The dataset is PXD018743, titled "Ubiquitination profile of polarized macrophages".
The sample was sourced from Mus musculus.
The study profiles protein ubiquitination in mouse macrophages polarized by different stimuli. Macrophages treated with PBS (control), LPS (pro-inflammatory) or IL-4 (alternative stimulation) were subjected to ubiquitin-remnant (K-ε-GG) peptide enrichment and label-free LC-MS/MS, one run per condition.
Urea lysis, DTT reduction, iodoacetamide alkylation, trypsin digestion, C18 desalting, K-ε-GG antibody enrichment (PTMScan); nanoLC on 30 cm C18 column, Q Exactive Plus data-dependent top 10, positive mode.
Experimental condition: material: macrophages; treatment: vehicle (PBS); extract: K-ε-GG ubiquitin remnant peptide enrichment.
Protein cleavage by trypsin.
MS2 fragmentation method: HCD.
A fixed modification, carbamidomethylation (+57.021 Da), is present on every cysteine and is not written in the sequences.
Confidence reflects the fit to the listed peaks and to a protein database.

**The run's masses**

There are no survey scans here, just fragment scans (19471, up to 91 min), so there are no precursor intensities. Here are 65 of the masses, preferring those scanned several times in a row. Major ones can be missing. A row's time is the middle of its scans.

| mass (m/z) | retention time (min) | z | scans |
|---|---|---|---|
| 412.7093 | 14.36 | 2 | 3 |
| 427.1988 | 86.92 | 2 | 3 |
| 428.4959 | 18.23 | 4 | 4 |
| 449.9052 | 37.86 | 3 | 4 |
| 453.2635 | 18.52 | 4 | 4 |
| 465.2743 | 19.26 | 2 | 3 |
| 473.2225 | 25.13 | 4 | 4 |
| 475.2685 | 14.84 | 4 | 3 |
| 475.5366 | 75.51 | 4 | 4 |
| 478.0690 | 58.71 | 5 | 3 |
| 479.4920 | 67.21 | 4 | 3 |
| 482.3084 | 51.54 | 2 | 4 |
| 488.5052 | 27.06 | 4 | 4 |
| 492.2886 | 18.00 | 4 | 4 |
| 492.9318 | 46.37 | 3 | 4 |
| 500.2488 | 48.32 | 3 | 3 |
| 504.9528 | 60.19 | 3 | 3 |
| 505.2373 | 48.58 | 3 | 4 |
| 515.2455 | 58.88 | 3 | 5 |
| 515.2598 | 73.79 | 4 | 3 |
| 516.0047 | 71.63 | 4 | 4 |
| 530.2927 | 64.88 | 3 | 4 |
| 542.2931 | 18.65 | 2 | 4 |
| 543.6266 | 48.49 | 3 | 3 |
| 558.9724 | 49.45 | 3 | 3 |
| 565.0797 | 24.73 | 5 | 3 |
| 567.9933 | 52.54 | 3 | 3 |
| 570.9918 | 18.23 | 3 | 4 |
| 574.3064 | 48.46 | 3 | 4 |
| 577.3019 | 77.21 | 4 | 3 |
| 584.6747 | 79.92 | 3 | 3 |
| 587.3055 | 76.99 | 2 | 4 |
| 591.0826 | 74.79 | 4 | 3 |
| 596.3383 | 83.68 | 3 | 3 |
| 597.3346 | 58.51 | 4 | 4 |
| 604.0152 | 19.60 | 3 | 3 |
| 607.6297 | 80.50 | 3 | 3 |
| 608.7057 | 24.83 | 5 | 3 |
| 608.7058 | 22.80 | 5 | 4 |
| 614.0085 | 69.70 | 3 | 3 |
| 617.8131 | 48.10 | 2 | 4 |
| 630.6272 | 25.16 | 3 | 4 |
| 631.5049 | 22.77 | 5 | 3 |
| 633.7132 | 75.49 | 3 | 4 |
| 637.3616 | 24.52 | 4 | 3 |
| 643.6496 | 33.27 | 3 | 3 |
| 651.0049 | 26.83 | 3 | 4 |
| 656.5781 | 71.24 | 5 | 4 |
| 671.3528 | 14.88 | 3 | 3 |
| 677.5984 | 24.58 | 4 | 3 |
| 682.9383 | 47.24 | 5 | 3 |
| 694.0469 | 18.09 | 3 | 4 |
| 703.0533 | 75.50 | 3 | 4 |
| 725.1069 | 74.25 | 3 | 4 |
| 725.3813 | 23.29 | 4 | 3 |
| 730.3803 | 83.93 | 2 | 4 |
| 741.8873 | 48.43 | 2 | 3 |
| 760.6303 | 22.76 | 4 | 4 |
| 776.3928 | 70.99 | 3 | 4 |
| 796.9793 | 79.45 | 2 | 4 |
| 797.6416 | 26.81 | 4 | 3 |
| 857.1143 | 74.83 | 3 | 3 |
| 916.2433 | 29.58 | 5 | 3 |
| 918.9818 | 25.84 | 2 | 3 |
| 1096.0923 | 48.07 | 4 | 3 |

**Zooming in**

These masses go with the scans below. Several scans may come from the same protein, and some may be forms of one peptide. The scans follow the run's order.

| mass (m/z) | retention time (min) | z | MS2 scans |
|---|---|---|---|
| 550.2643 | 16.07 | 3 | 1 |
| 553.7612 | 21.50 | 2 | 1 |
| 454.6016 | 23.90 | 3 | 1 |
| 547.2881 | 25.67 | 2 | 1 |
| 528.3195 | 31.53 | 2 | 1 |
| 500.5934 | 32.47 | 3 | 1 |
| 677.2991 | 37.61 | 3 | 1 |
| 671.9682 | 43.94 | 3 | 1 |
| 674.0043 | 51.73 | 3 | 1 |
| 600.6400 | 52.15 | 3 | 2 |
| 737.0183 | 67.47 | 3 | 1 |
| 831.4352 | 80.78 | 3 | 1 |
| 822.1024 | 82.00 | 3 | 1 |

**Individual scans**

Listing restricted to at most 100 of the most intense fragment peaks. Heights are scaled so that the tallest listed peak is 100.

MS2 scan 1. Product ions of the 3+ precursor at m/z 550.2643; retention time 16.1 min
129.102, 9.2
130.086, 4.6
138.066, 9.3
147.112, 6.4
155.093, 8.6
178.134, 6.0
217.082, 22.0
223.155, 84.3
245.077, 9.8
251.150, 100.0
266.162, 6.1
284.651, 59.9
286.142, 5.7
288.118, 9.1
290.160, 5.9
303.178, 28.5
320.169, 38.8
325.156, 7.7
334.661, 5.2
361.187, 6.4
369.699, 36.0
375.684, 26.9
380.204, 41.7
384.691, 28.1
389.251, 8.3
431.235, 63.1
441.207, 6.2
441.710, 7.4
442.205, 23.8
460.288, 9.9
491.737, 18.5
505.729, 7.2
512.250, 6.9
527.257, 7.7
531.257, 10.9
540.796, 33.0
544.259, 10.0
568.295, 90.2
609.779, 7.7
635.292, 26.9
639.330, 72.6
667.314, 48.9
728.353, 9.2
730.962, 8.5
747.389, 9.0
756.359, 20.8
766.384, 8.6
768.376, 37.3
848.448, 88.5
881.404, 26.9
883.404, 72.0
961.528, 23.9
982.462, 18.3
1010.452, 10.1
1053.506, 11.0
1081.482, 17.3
Peak assignments: 217.082 internal-SE, 245.077 internal-DE, 284.651 y4++, 286.142 internal-AVD, 288.118 internal-SEA, 303.178 y2, 320.169 y5++, 325.156 b5-H2O++, 375.684 y6-H2O++, 380.204 b2, 384.691 y6++, 431.235 y3, 441.207 b7++, 442.205 y7++, 491.737 y8++, 505.729 b8++, 527.257 y9++, 544.259 parent-H2O+++, 568.295 y4, 609.779 b10++, 635.292 y11++, 639.330 y5, 667.314 b5, 756.359 y12++, 766.384 b6, 768.376 y6, 881.404 b7, 883.404 y7, 982.462 y8, 1010.452 b8, 1053.506 y9, 1081.482 b9
Interpretation: HK(gg)SEAVDEAHQQR
Confidence in the match: confident, 99%
From: H-2 class I histocompatibility antigen, D-37 alpha chain (H2-T23, P06339)

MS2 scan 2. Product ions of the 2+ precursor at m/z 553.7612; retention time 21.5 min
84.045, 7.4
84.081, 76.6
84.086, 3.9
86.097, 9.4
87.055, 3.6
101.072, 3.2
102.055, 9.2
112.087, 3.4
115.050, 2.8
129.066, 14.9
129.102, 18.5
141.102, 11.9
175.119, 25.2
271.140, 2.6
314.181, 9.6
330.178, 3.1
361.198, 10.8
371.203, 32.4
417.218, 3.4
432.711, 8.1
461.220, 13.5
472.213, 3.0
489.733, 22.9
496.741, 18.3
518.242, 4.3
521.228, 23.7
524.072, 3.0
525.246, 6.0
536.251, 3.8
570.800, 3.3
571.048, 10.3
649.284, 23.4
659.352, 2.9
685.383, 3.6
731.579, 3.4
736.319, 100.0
Peak assignments: 84.045 immonium Q-NH3, 101.072 a2, 112.087 immonium R-NH3, 129.066 b2, 175.119 y1, 330.178 internal-K(gg)S, 361.198 y2, 371.203 b3, 489.733 y6++, 518.242 y7++, 521.228 y3, 649.284 y4, 736.319 y5
Interpretation: AGK(gg)SQCWR
Confidence in the match: confident, 99%
From: F-box only protein 3 (Fbxo3, Q9DC63)

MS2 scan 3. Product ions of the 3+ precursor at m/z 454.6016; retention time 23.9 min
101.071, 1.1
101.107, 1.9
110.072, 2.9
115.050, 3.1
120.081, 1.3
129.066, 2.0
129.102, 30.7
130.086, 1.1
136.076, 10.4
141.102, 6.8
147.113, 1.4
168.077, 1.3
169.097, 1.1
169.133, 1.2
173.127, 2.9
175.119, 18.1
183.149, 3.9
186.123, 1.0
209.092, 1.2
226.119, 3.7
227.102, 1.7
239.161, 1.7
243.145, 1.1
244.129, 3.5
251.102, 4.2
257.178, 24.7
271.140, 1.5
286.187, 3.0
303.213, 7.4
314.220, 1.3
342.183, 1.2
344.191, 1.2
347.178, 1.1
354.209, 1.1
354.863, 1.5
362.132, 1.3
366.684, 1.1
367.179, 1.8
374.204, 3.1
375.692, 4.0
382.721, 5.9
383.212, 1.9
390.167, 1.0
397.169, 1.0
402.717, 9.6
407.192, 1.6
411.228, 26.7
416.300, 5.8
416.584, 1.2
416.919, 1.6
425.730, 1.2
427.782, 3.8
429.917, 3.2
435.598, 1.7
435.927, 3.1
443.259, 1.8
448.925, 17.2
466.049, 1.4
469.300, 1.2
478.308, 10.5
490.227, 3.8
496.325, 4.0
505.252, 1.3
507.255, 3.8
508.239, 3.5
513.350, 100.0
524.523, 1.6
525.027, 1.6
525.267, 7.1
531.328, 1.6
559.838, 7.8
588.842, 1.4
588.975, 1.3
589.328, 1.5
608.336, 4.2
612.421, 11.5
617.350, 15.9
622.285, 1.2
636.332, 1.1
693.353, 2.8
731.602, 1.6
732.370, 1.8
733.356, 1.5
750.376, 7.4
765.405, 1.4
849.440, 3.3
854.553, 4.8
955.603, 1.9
Peak assignments: none made
Interpretation: no peptide assigned

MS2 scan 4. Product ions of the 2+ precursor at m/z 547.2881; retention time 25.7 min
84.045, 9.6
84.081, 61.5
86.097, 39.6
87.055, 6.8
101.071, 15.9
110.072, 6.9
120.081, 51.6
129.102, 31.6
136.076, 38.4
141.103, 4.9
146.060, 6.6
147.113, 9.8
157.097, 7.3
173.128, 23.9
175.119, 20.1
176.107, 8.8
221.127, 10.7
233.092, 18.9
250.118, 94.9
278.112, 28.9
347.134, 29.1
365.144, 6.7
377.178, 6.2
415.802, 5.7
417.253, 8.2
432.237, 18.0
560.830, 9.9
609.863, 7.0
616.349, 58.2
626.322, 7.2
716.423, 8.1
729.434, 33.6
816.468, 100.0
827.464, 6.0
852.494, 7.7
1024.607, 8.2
Peak assignments: 84.045 immonium Q-NH3, 86.097 immonium L/I, 87.055 a1, 101.071 immonium Q, 136.076 immonium Y, 175.119 y1, 250.118 a2, 278.112 b2, 347.134 b3-H2O, 365.144 b3, 417.253 y2, 616.349 y4, 729.434 y5, 816.468 y6
Interpretation: NYSIAQK(gg)R
Confidence in the match: probable, 90%
From: Transformation/transcription domain-associated protein (Trrap, Q80YV3)

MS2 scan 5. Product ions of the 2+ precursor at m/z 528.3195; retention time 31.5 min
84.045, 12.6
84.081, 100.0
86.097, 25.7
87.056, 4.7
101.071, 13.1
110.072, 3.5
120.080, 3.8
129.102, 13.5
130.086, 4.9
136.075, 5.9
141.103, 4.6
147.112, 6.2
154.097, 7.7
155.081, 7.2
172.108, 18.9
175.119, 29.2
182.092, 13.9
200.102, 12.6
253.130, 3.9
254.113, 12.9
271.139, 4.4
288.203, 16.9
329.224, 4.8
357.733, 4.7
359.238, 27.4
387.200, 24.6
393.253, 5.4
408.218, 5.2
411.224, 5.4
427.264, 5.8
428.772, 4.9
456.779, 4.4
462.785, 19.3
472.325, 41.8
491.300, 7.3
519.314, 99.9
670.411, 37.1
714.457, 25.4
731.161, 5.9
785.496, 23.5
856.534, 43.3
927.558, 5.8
Peak assignments: 84.045 immonium Q-NH3, 86.097 immonium L/I, 101.071 a1, 172.108 a2, 175.119 y1, 182.092 b2-H2O, 200.102 b2, 253.130 b3-H2O, 254.113 b3-NH3, 271.139 b3, 288.203 y2, 357.733 y5++, 359.238 y3, 393.253 y6++, 427.264 internal-AK(gg)L, 428.772 y7++, 472.325 y4, 519.314 parent-H2O++, 714.457 y5, 785.496 y6, 856.534 y7, 927.558 y8
Interpretation: QAAAK(gg)LALR
Confidence in the match: confident, 99%
From: Transcriptional repressor p66 alpha (Gatad2a, Q8CHY6) (or a close relative)

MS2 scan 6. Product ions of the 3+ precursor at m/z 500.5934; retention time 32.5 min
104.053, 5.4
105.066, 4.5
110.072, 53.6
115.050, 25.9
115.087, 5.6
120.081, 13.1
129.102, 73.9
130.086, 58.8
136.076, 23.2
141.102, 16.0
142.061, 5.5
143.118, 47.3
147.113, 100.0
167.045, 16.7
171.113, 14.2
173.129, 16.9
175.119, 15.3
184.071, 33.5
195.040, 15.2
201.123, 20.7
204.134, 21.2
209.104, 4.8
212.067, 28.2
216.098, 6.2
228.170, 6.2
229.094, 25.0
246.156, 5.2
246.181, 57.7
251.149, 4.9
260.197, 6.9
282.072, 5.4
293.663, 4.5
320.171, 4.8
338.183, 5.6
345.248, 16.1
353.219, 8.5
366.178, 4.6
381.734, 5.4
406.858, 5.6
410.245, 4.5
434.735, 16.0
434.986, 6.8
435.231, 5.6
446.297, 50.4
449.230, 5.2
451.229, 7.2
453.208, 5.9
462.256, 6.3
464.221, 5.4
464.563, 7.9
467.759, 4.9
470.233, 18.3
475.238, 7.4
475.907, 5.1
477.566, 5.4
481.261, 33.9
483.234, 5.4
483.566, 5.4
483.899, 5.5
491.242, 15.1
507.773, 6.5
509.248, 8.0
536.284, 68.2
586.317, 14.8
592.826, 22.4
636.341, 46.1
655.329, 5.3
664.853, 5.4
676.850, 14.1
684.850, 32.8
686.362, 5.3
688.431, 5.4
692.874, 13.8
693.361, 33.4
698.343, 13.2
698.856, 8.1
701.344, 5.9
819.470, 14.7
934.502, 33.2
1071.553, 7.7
Peak assignments: 104.053 immonium M, 110.072 immonium H, 129.102 y1-H2O, 130.086 y1-NH3, 147.113 y1, 173.129 y3++, 201.123 internal-SL, 212.067 b2-NH3, 228.170 y2-H2O, 229.094 b2, 246.181 y2, 251.149 internal-LH, 320.171 internal-SLH-H2O, 338.183 internal-SLH, 345.248 y3, 366.178 internal-LHD, 410.245 y6++, 446.297 y4, 453.208 internal-SLHD, 467.759 y7++, 536.284 y8++, 592.826 y9++, 636.341 y10++, 684.850 y11-NH3++, 688.431 y5, 693.361 y11++, 819.470 y6, 934.502 y7, 1071.553 y8
Interpretation: NNSLHDMK(gg)TVVK
Confidence in the match: confident, 99%
From: Transformation/transcription domain-associated protein (Trrap, Q80YV3)

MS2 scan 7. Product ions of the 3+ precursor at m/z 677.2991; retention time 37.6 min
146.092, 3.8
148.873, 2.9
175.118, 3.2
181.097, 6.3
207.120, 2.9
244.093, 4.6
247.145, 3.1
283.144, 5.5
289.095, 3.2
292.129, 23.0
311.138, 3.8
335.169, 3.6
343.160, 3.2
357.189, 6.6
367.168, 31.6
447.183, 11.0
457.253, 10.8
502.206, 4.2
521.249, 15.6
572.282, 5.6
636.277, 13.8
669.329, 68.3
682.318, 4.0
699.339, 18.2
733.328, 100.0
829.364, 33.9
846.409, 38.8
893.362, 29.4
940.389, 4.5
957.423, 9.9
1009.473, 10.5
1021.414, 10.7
Peak assignments: 175.118 y1, 244.093 internal-NE, 247.145 internal-VF, 283.144 internal-FY-CO, 289.095 internal-QC, 292.129 b4-NH3++, 311.138 internal-FY, 335.169 y6-CH4SO++, 343.160 internal-NEV, 357.189 b2, 367.168 y6++, 447.183 y7++, 457.253 y4-CH4SO, 502.206 y8-H2O++, 521.249 y4, 636.277 y5, 669.329 y6-CH4SO, 682.318 b5-NH3, 699.339 b5, 733.328 y6, 829.364 y7-CH4SO, 846.409 b6, 893.362 y7, 957.423 y8-CH4SO, 1009.473 b7, 1021.414 y8
Interpretation: NK(gg)NEVFYQCPDQM(ox)AR
Confidence in the match: confident, 99%
From: F-box only protein 3 (Fbxo3, Q9DC63)

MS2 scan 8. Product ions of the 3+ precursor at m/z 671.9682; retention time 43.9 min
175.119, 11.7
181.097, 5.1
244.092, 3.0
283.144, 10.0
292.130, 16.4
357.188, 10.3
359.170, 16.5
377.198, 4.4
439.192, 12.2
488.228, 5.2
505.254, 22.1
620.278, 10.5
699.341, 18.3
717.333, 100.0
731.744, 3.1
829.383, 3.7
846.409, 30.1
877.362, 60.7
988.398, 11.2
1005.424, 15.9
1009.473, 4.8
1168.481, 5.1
Relative to scan 7, the neutral mass is about 15.99 Da lighter. Shared peaks include that scan's b2, b5, b6, b7 and y1. Shifted by that mass, divided by the ion's charge: that scan's y4 to 505.254, y5 to 620.278, y6 to 717.333, y6++ to 359.170, y7 to 877.362.
Peak assignments: 175.119 y1, 244.092 internal-NE, 292.130 b4-NH3++, 357.188 b2, 359.170 y6++, 377.198 y3, 488.228 y4-NH3, 505.254 y4, 620.278 y5, 699.341 b5, 717.333 y6, 829.383 b6-NH3, 846.409 b6, 877.362 y7, 988.398 y8-NH3, 1005.424 y8, 1009.473 b7, 1168.481 y9
Interpretation: NK(gg)NEVFYQCPDQMAR
Confidence in the match: confident, 99%
From: F-box only protein 3 (Fbxo3, Q9DC63)

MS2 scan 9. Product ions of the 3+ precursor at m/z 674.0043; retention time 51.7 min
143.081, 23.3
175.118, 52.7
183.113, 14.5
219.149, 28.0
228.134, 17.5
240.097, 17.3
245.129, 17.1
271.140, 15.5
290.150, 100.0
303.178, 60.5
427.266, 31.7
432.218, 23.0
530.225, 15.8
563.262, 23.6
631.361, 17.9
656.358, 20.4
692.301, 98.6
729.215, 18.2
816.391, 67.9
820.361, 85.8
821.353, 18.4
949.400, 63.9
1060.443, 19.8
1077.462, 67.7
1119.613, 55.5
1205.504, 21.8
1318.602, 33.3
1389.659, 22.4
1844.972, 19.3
Peak assignments: 143.081 b2, 175.118 y1, 290.150 b3, 303.178 y2, 427.266 internal-K(gg)AL, 432.218 y3, 530.225 y8-H2O++, 563.262 y4, 631.361 b5, 692.301 y5, 816.391 y12++, 820.361 y6, 949.400 y7, 1060.443 y8-NH3, 1077.462 y8, 1205.504 y9, 1318.602 y10
Interpretation: AAFVK(gg)ALQQEQEMEQR
Confidence in the match: confident, 99%
From: Transcriptional repressor p66 alpha (Gatad2a, Q8CHY6)

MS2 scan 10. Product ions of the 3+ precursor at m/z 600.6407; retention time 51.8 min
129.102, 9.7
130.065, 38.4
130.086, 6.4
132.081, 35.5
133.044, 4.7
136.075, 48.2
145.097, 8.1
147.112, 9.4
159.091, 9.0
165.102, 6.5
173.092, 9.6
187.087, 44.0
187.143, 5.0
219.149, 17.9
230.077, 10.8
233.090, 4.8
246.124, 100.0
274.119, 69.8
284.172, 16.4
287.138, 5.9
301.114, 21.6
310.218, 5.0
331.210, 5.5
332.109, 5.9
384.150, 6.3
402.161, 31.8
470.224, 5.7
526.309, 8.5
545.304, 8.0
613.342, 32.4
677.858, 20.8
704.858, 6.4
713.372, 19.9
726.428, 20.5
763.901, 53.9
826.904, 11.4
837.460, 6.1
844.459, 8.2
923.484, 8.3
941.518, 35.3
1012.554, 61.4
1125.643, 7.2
Peak assignments: 129.102 y1-H2O, 130.086 y1-NH3, 145.097 internal-TA-CO, 147.112 y1, 159.091 immonium W, 173.092 internal-TA, 230.077 internal-ND, 246.124 a2, 274.119 b2, 284.172 y2, 301.114 internal-AND, 402.161 internal-TAND, 526.309 y3, 613.342 y4, 677.858 y11++, 704.858 y12-NH3++, 713.372 y12++, 726.428 y5, 763.901 y13++, 837.460 y6-NH3, 941.518 y7, 1012.554 y8, 1125.643 y9
Interpretation: SWTANDIASQISK(gg)HK
Confidence in the match: confident, 99%
From: H-2 class I histocompatibility antigen, D-37 alpha chain (H2-T23, P06339)

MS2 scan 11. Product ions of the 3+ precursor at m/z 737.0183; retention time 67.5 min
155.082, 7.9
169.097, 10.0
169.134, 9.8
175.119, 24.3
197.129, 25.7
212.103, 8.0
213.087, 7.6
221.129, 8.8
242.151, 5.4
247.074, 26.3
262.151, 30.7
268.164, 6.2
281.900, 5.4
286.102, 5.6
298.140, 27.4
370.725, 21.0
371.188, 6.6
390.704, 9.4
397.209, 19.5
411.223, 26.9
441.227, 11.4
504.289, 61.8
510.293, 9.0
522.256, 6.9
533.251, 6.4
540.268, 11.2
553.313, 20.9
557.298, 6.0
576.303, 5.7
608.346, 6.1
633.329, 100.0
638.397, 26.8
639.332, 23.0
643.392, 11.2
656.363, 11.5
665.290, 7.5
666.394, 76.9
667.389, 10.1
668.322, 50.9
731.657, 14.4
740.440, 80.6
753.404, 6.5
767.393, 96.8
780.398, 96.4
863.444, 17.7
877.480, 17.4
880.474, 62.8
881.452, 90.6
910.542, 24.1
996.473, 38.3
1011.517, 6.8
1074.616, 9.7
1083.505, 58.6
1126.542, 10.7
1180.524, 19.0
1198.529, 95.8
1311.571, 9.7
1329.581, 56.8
Peak assignments: 169.097 internal-PA, 169.134 a2, 175.119 y1, 197.129 b2, 242.151 internal-QI, 247.074 internal-MD, 262.151 y2, 268.164 b3, 298.140 internal-PAE, 390.704 y5++, 397.209 b4, 411.223 internal-PAEL, 441.227 y6++, 504.289 y3, 510.293 b5, 533.251 y8-H2O++, 540.268 internal-PAELE, 633.329 y4, 639.332 b6, 665.290 y10++, 668.322 internal-PAELEQ, 767.393 b7, 780.398 y5, 863.444 b8-NH3, 880.474 b8, 881.452 y6, 996.473 y7, 1011.517 b9, 1083.505 y8, 1126.542 b10, 1180.524 y9-H2O, 1198.529 y9, 1311.571 b12-NH3, 1329.581 y10
Interpretation: VPAELEQIMDSDTFEK(gg)SR
Confidence in the match: confident, 99%
From: CAAX prenyl protease 1 homolog (Zmpste24, Q80W54)

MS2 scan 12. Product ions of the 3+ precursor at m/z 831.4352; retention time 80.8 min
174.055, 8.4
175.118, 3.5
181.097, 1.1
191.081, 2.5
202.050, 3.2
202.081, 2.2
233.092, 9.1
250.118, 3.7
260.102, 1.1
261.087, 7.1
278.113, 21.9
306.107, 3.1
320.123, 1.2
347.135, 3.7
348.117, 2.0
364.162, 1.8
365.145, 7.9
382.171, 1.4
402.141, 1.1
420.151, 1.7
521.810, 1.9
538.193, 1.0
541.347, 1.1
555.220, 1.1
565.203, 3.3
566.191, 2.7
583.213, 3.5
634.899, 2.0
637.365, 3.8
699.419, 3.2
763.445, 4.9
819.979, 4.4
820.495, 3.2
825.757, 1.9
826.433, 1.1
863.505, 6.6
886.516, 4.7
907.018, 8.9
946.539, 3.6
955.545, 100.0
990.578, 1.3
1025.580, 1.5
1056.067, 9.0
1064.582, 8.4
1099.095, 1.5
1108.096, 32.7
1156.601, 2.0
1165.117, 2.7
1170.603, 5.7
Peak assignments: 175.118 y1, 202.081 internal-NS, 250.118 a2, 260.102 b2-H2O, 261.087 b2-NH3, 278.113 b2, 306.107 internal-SW(diox), 347.135 b3-H2O, 348.117 b3-NH3, 365.145 b3, 402.141 internal-NSW(diox)-H2O, 420.151 internal-NSW(diox), 521.810 y9++, 541.347 y5, 555.220 a4, 565.203 b4-H2O, 566.191 b4-NH3, 583.213 b4, 634.899 y11++, 699.419 y12++, 763.445 y13++, 819.979 y14++, 825.757 parent-NH3+++, 863.505 y15++, 886.516 y8, 907.018 y16++, 946.539 y17-H2O++, 955.545 y17++, 1025.580 y9-NH3, 1056.067 y18-NH3++, 1064.582 y18++, 1099.095 y19-H2O++, 1108.096 y19++, 1156.601 y20-NH3++, 1165.117 y20++
Interpretation: YNSW(diox)PSSLQELLRPTFPGVIR
Confidence in the match: probable, 90%
From: UDP-glucose:glycoprotein glucosyltransferase 1 (Uggt1, Q6P5E4)

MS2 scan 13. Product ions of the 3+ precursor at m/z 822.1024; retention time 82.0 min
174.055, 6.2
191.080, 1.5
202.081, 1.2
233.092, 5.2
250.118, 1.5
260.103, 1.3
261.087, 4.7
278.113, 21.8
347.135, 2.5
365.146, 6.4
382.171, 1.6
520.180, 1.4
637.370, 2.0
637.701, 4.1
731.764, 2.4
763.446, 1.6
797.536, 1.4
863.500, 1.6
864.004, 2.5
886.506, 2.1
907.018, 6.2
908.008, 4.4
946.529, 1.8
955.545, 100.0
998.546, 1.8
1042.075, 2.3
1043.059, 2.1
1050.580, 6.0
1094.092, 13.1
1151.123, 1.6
Peak assignments: 202.081 internal-NS, 250.118 a2, 260.103 b2-H2O, 261.087 b2-NH3, 278.113 b2, 347.135 b3-H2O, 365.146 b3, 763.446 y13++, 863.500 y15++, 864.004 y15++ isotope, 886.506 y8, 907.018 y16++, 946.529 y17-H2O++, 955.545 y17++, 1042.075 y18-NH3++, 1050.580 y18++, 1094.092 y19++, 1151.123 y20++
Interpretation: YNSW(kyn)PSSLQELLRPTFPGVIR
Confidence in the match: possible, 40%
From: UDP-glucose:glycoprotein glucosyltransferase 1 (Uggt1, Q6P5E4), if the peptide is right

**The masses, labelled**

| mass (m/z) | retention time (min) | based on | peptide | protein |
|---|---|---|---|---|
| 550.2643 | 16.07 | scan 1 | HK(gg)SEAVDEAHQQR | H2-T23 |
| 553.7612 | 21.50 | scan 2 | AGK(gg)SQCWR | Fbxo3 |
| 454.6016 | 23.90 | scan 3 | unlabelled | - |
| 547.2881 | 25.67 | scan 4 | NYSIAQK(gg)R | Trrap |
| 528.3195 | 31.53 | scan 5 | QAAAK(gg)LALR | Gatad2a (or a close relative) |
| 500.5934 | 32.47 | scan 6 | NNSLHDMK(gg)TVVK | Trrap |
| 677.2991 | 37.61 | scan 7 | NK(gg)NEVFYQCPDQM(ox)AR | Fbxo3 |
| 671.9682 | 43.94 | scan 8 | NK(gg)NEVFYQCPDQMAR | Fbxo3 |
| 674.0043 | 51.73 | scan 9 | AAFVK(gg)ALQQEQEMEQR | Gatad2a |
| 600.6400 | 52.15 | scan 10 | SWTANDIASQISK(gg)HK | H2-T23 |
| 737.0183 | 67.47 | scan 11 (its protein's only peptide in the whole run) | VPAELEQIMDSDTFEK(gg)SR | Zmpste24 (rests on one peptide) |
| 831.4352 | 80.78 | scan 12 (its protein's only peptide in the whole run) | YNSW(diox)PSSLQELLRPTFPGVIR | Uggt1 (rests on one peptide) |
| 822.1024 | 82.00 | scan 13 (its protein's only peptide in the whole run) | YNSW(kyn)PSSLQELLRPTFPGVIR (only a guess) | Uggt1, if the peptide is right (rests on one peptide) |

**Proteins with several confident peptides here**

- Scans 1 and 10: 2 peptides of H-2 class I histocompatibility antigen, D-37 alpha chain (H2-T23, P06339). These scans cover residues 152-177 of its 357 residues.
- Scans 2, 7 and 8: 2 peptides of F-box only protein 3 (Fbxo3, Q9DC63). These scans cover residues 69-76 and 217-231 of its 480 residues.
- Scans 4 and 6: 2 peptides of Transformation/transcription domain-associated protein (Trrap, Q80YV3). These scans cover residues 443-450 and 1660-1671 of its 2565 residues.
- Scans 5 and 9: 2 peptides of Transcriptional repressor p66 alpha (Gatad2a, Q8CHY6). These scans cover residues 340-348 and 458-473 of its 629 residues. 1 of the peptides could also come from a close relative.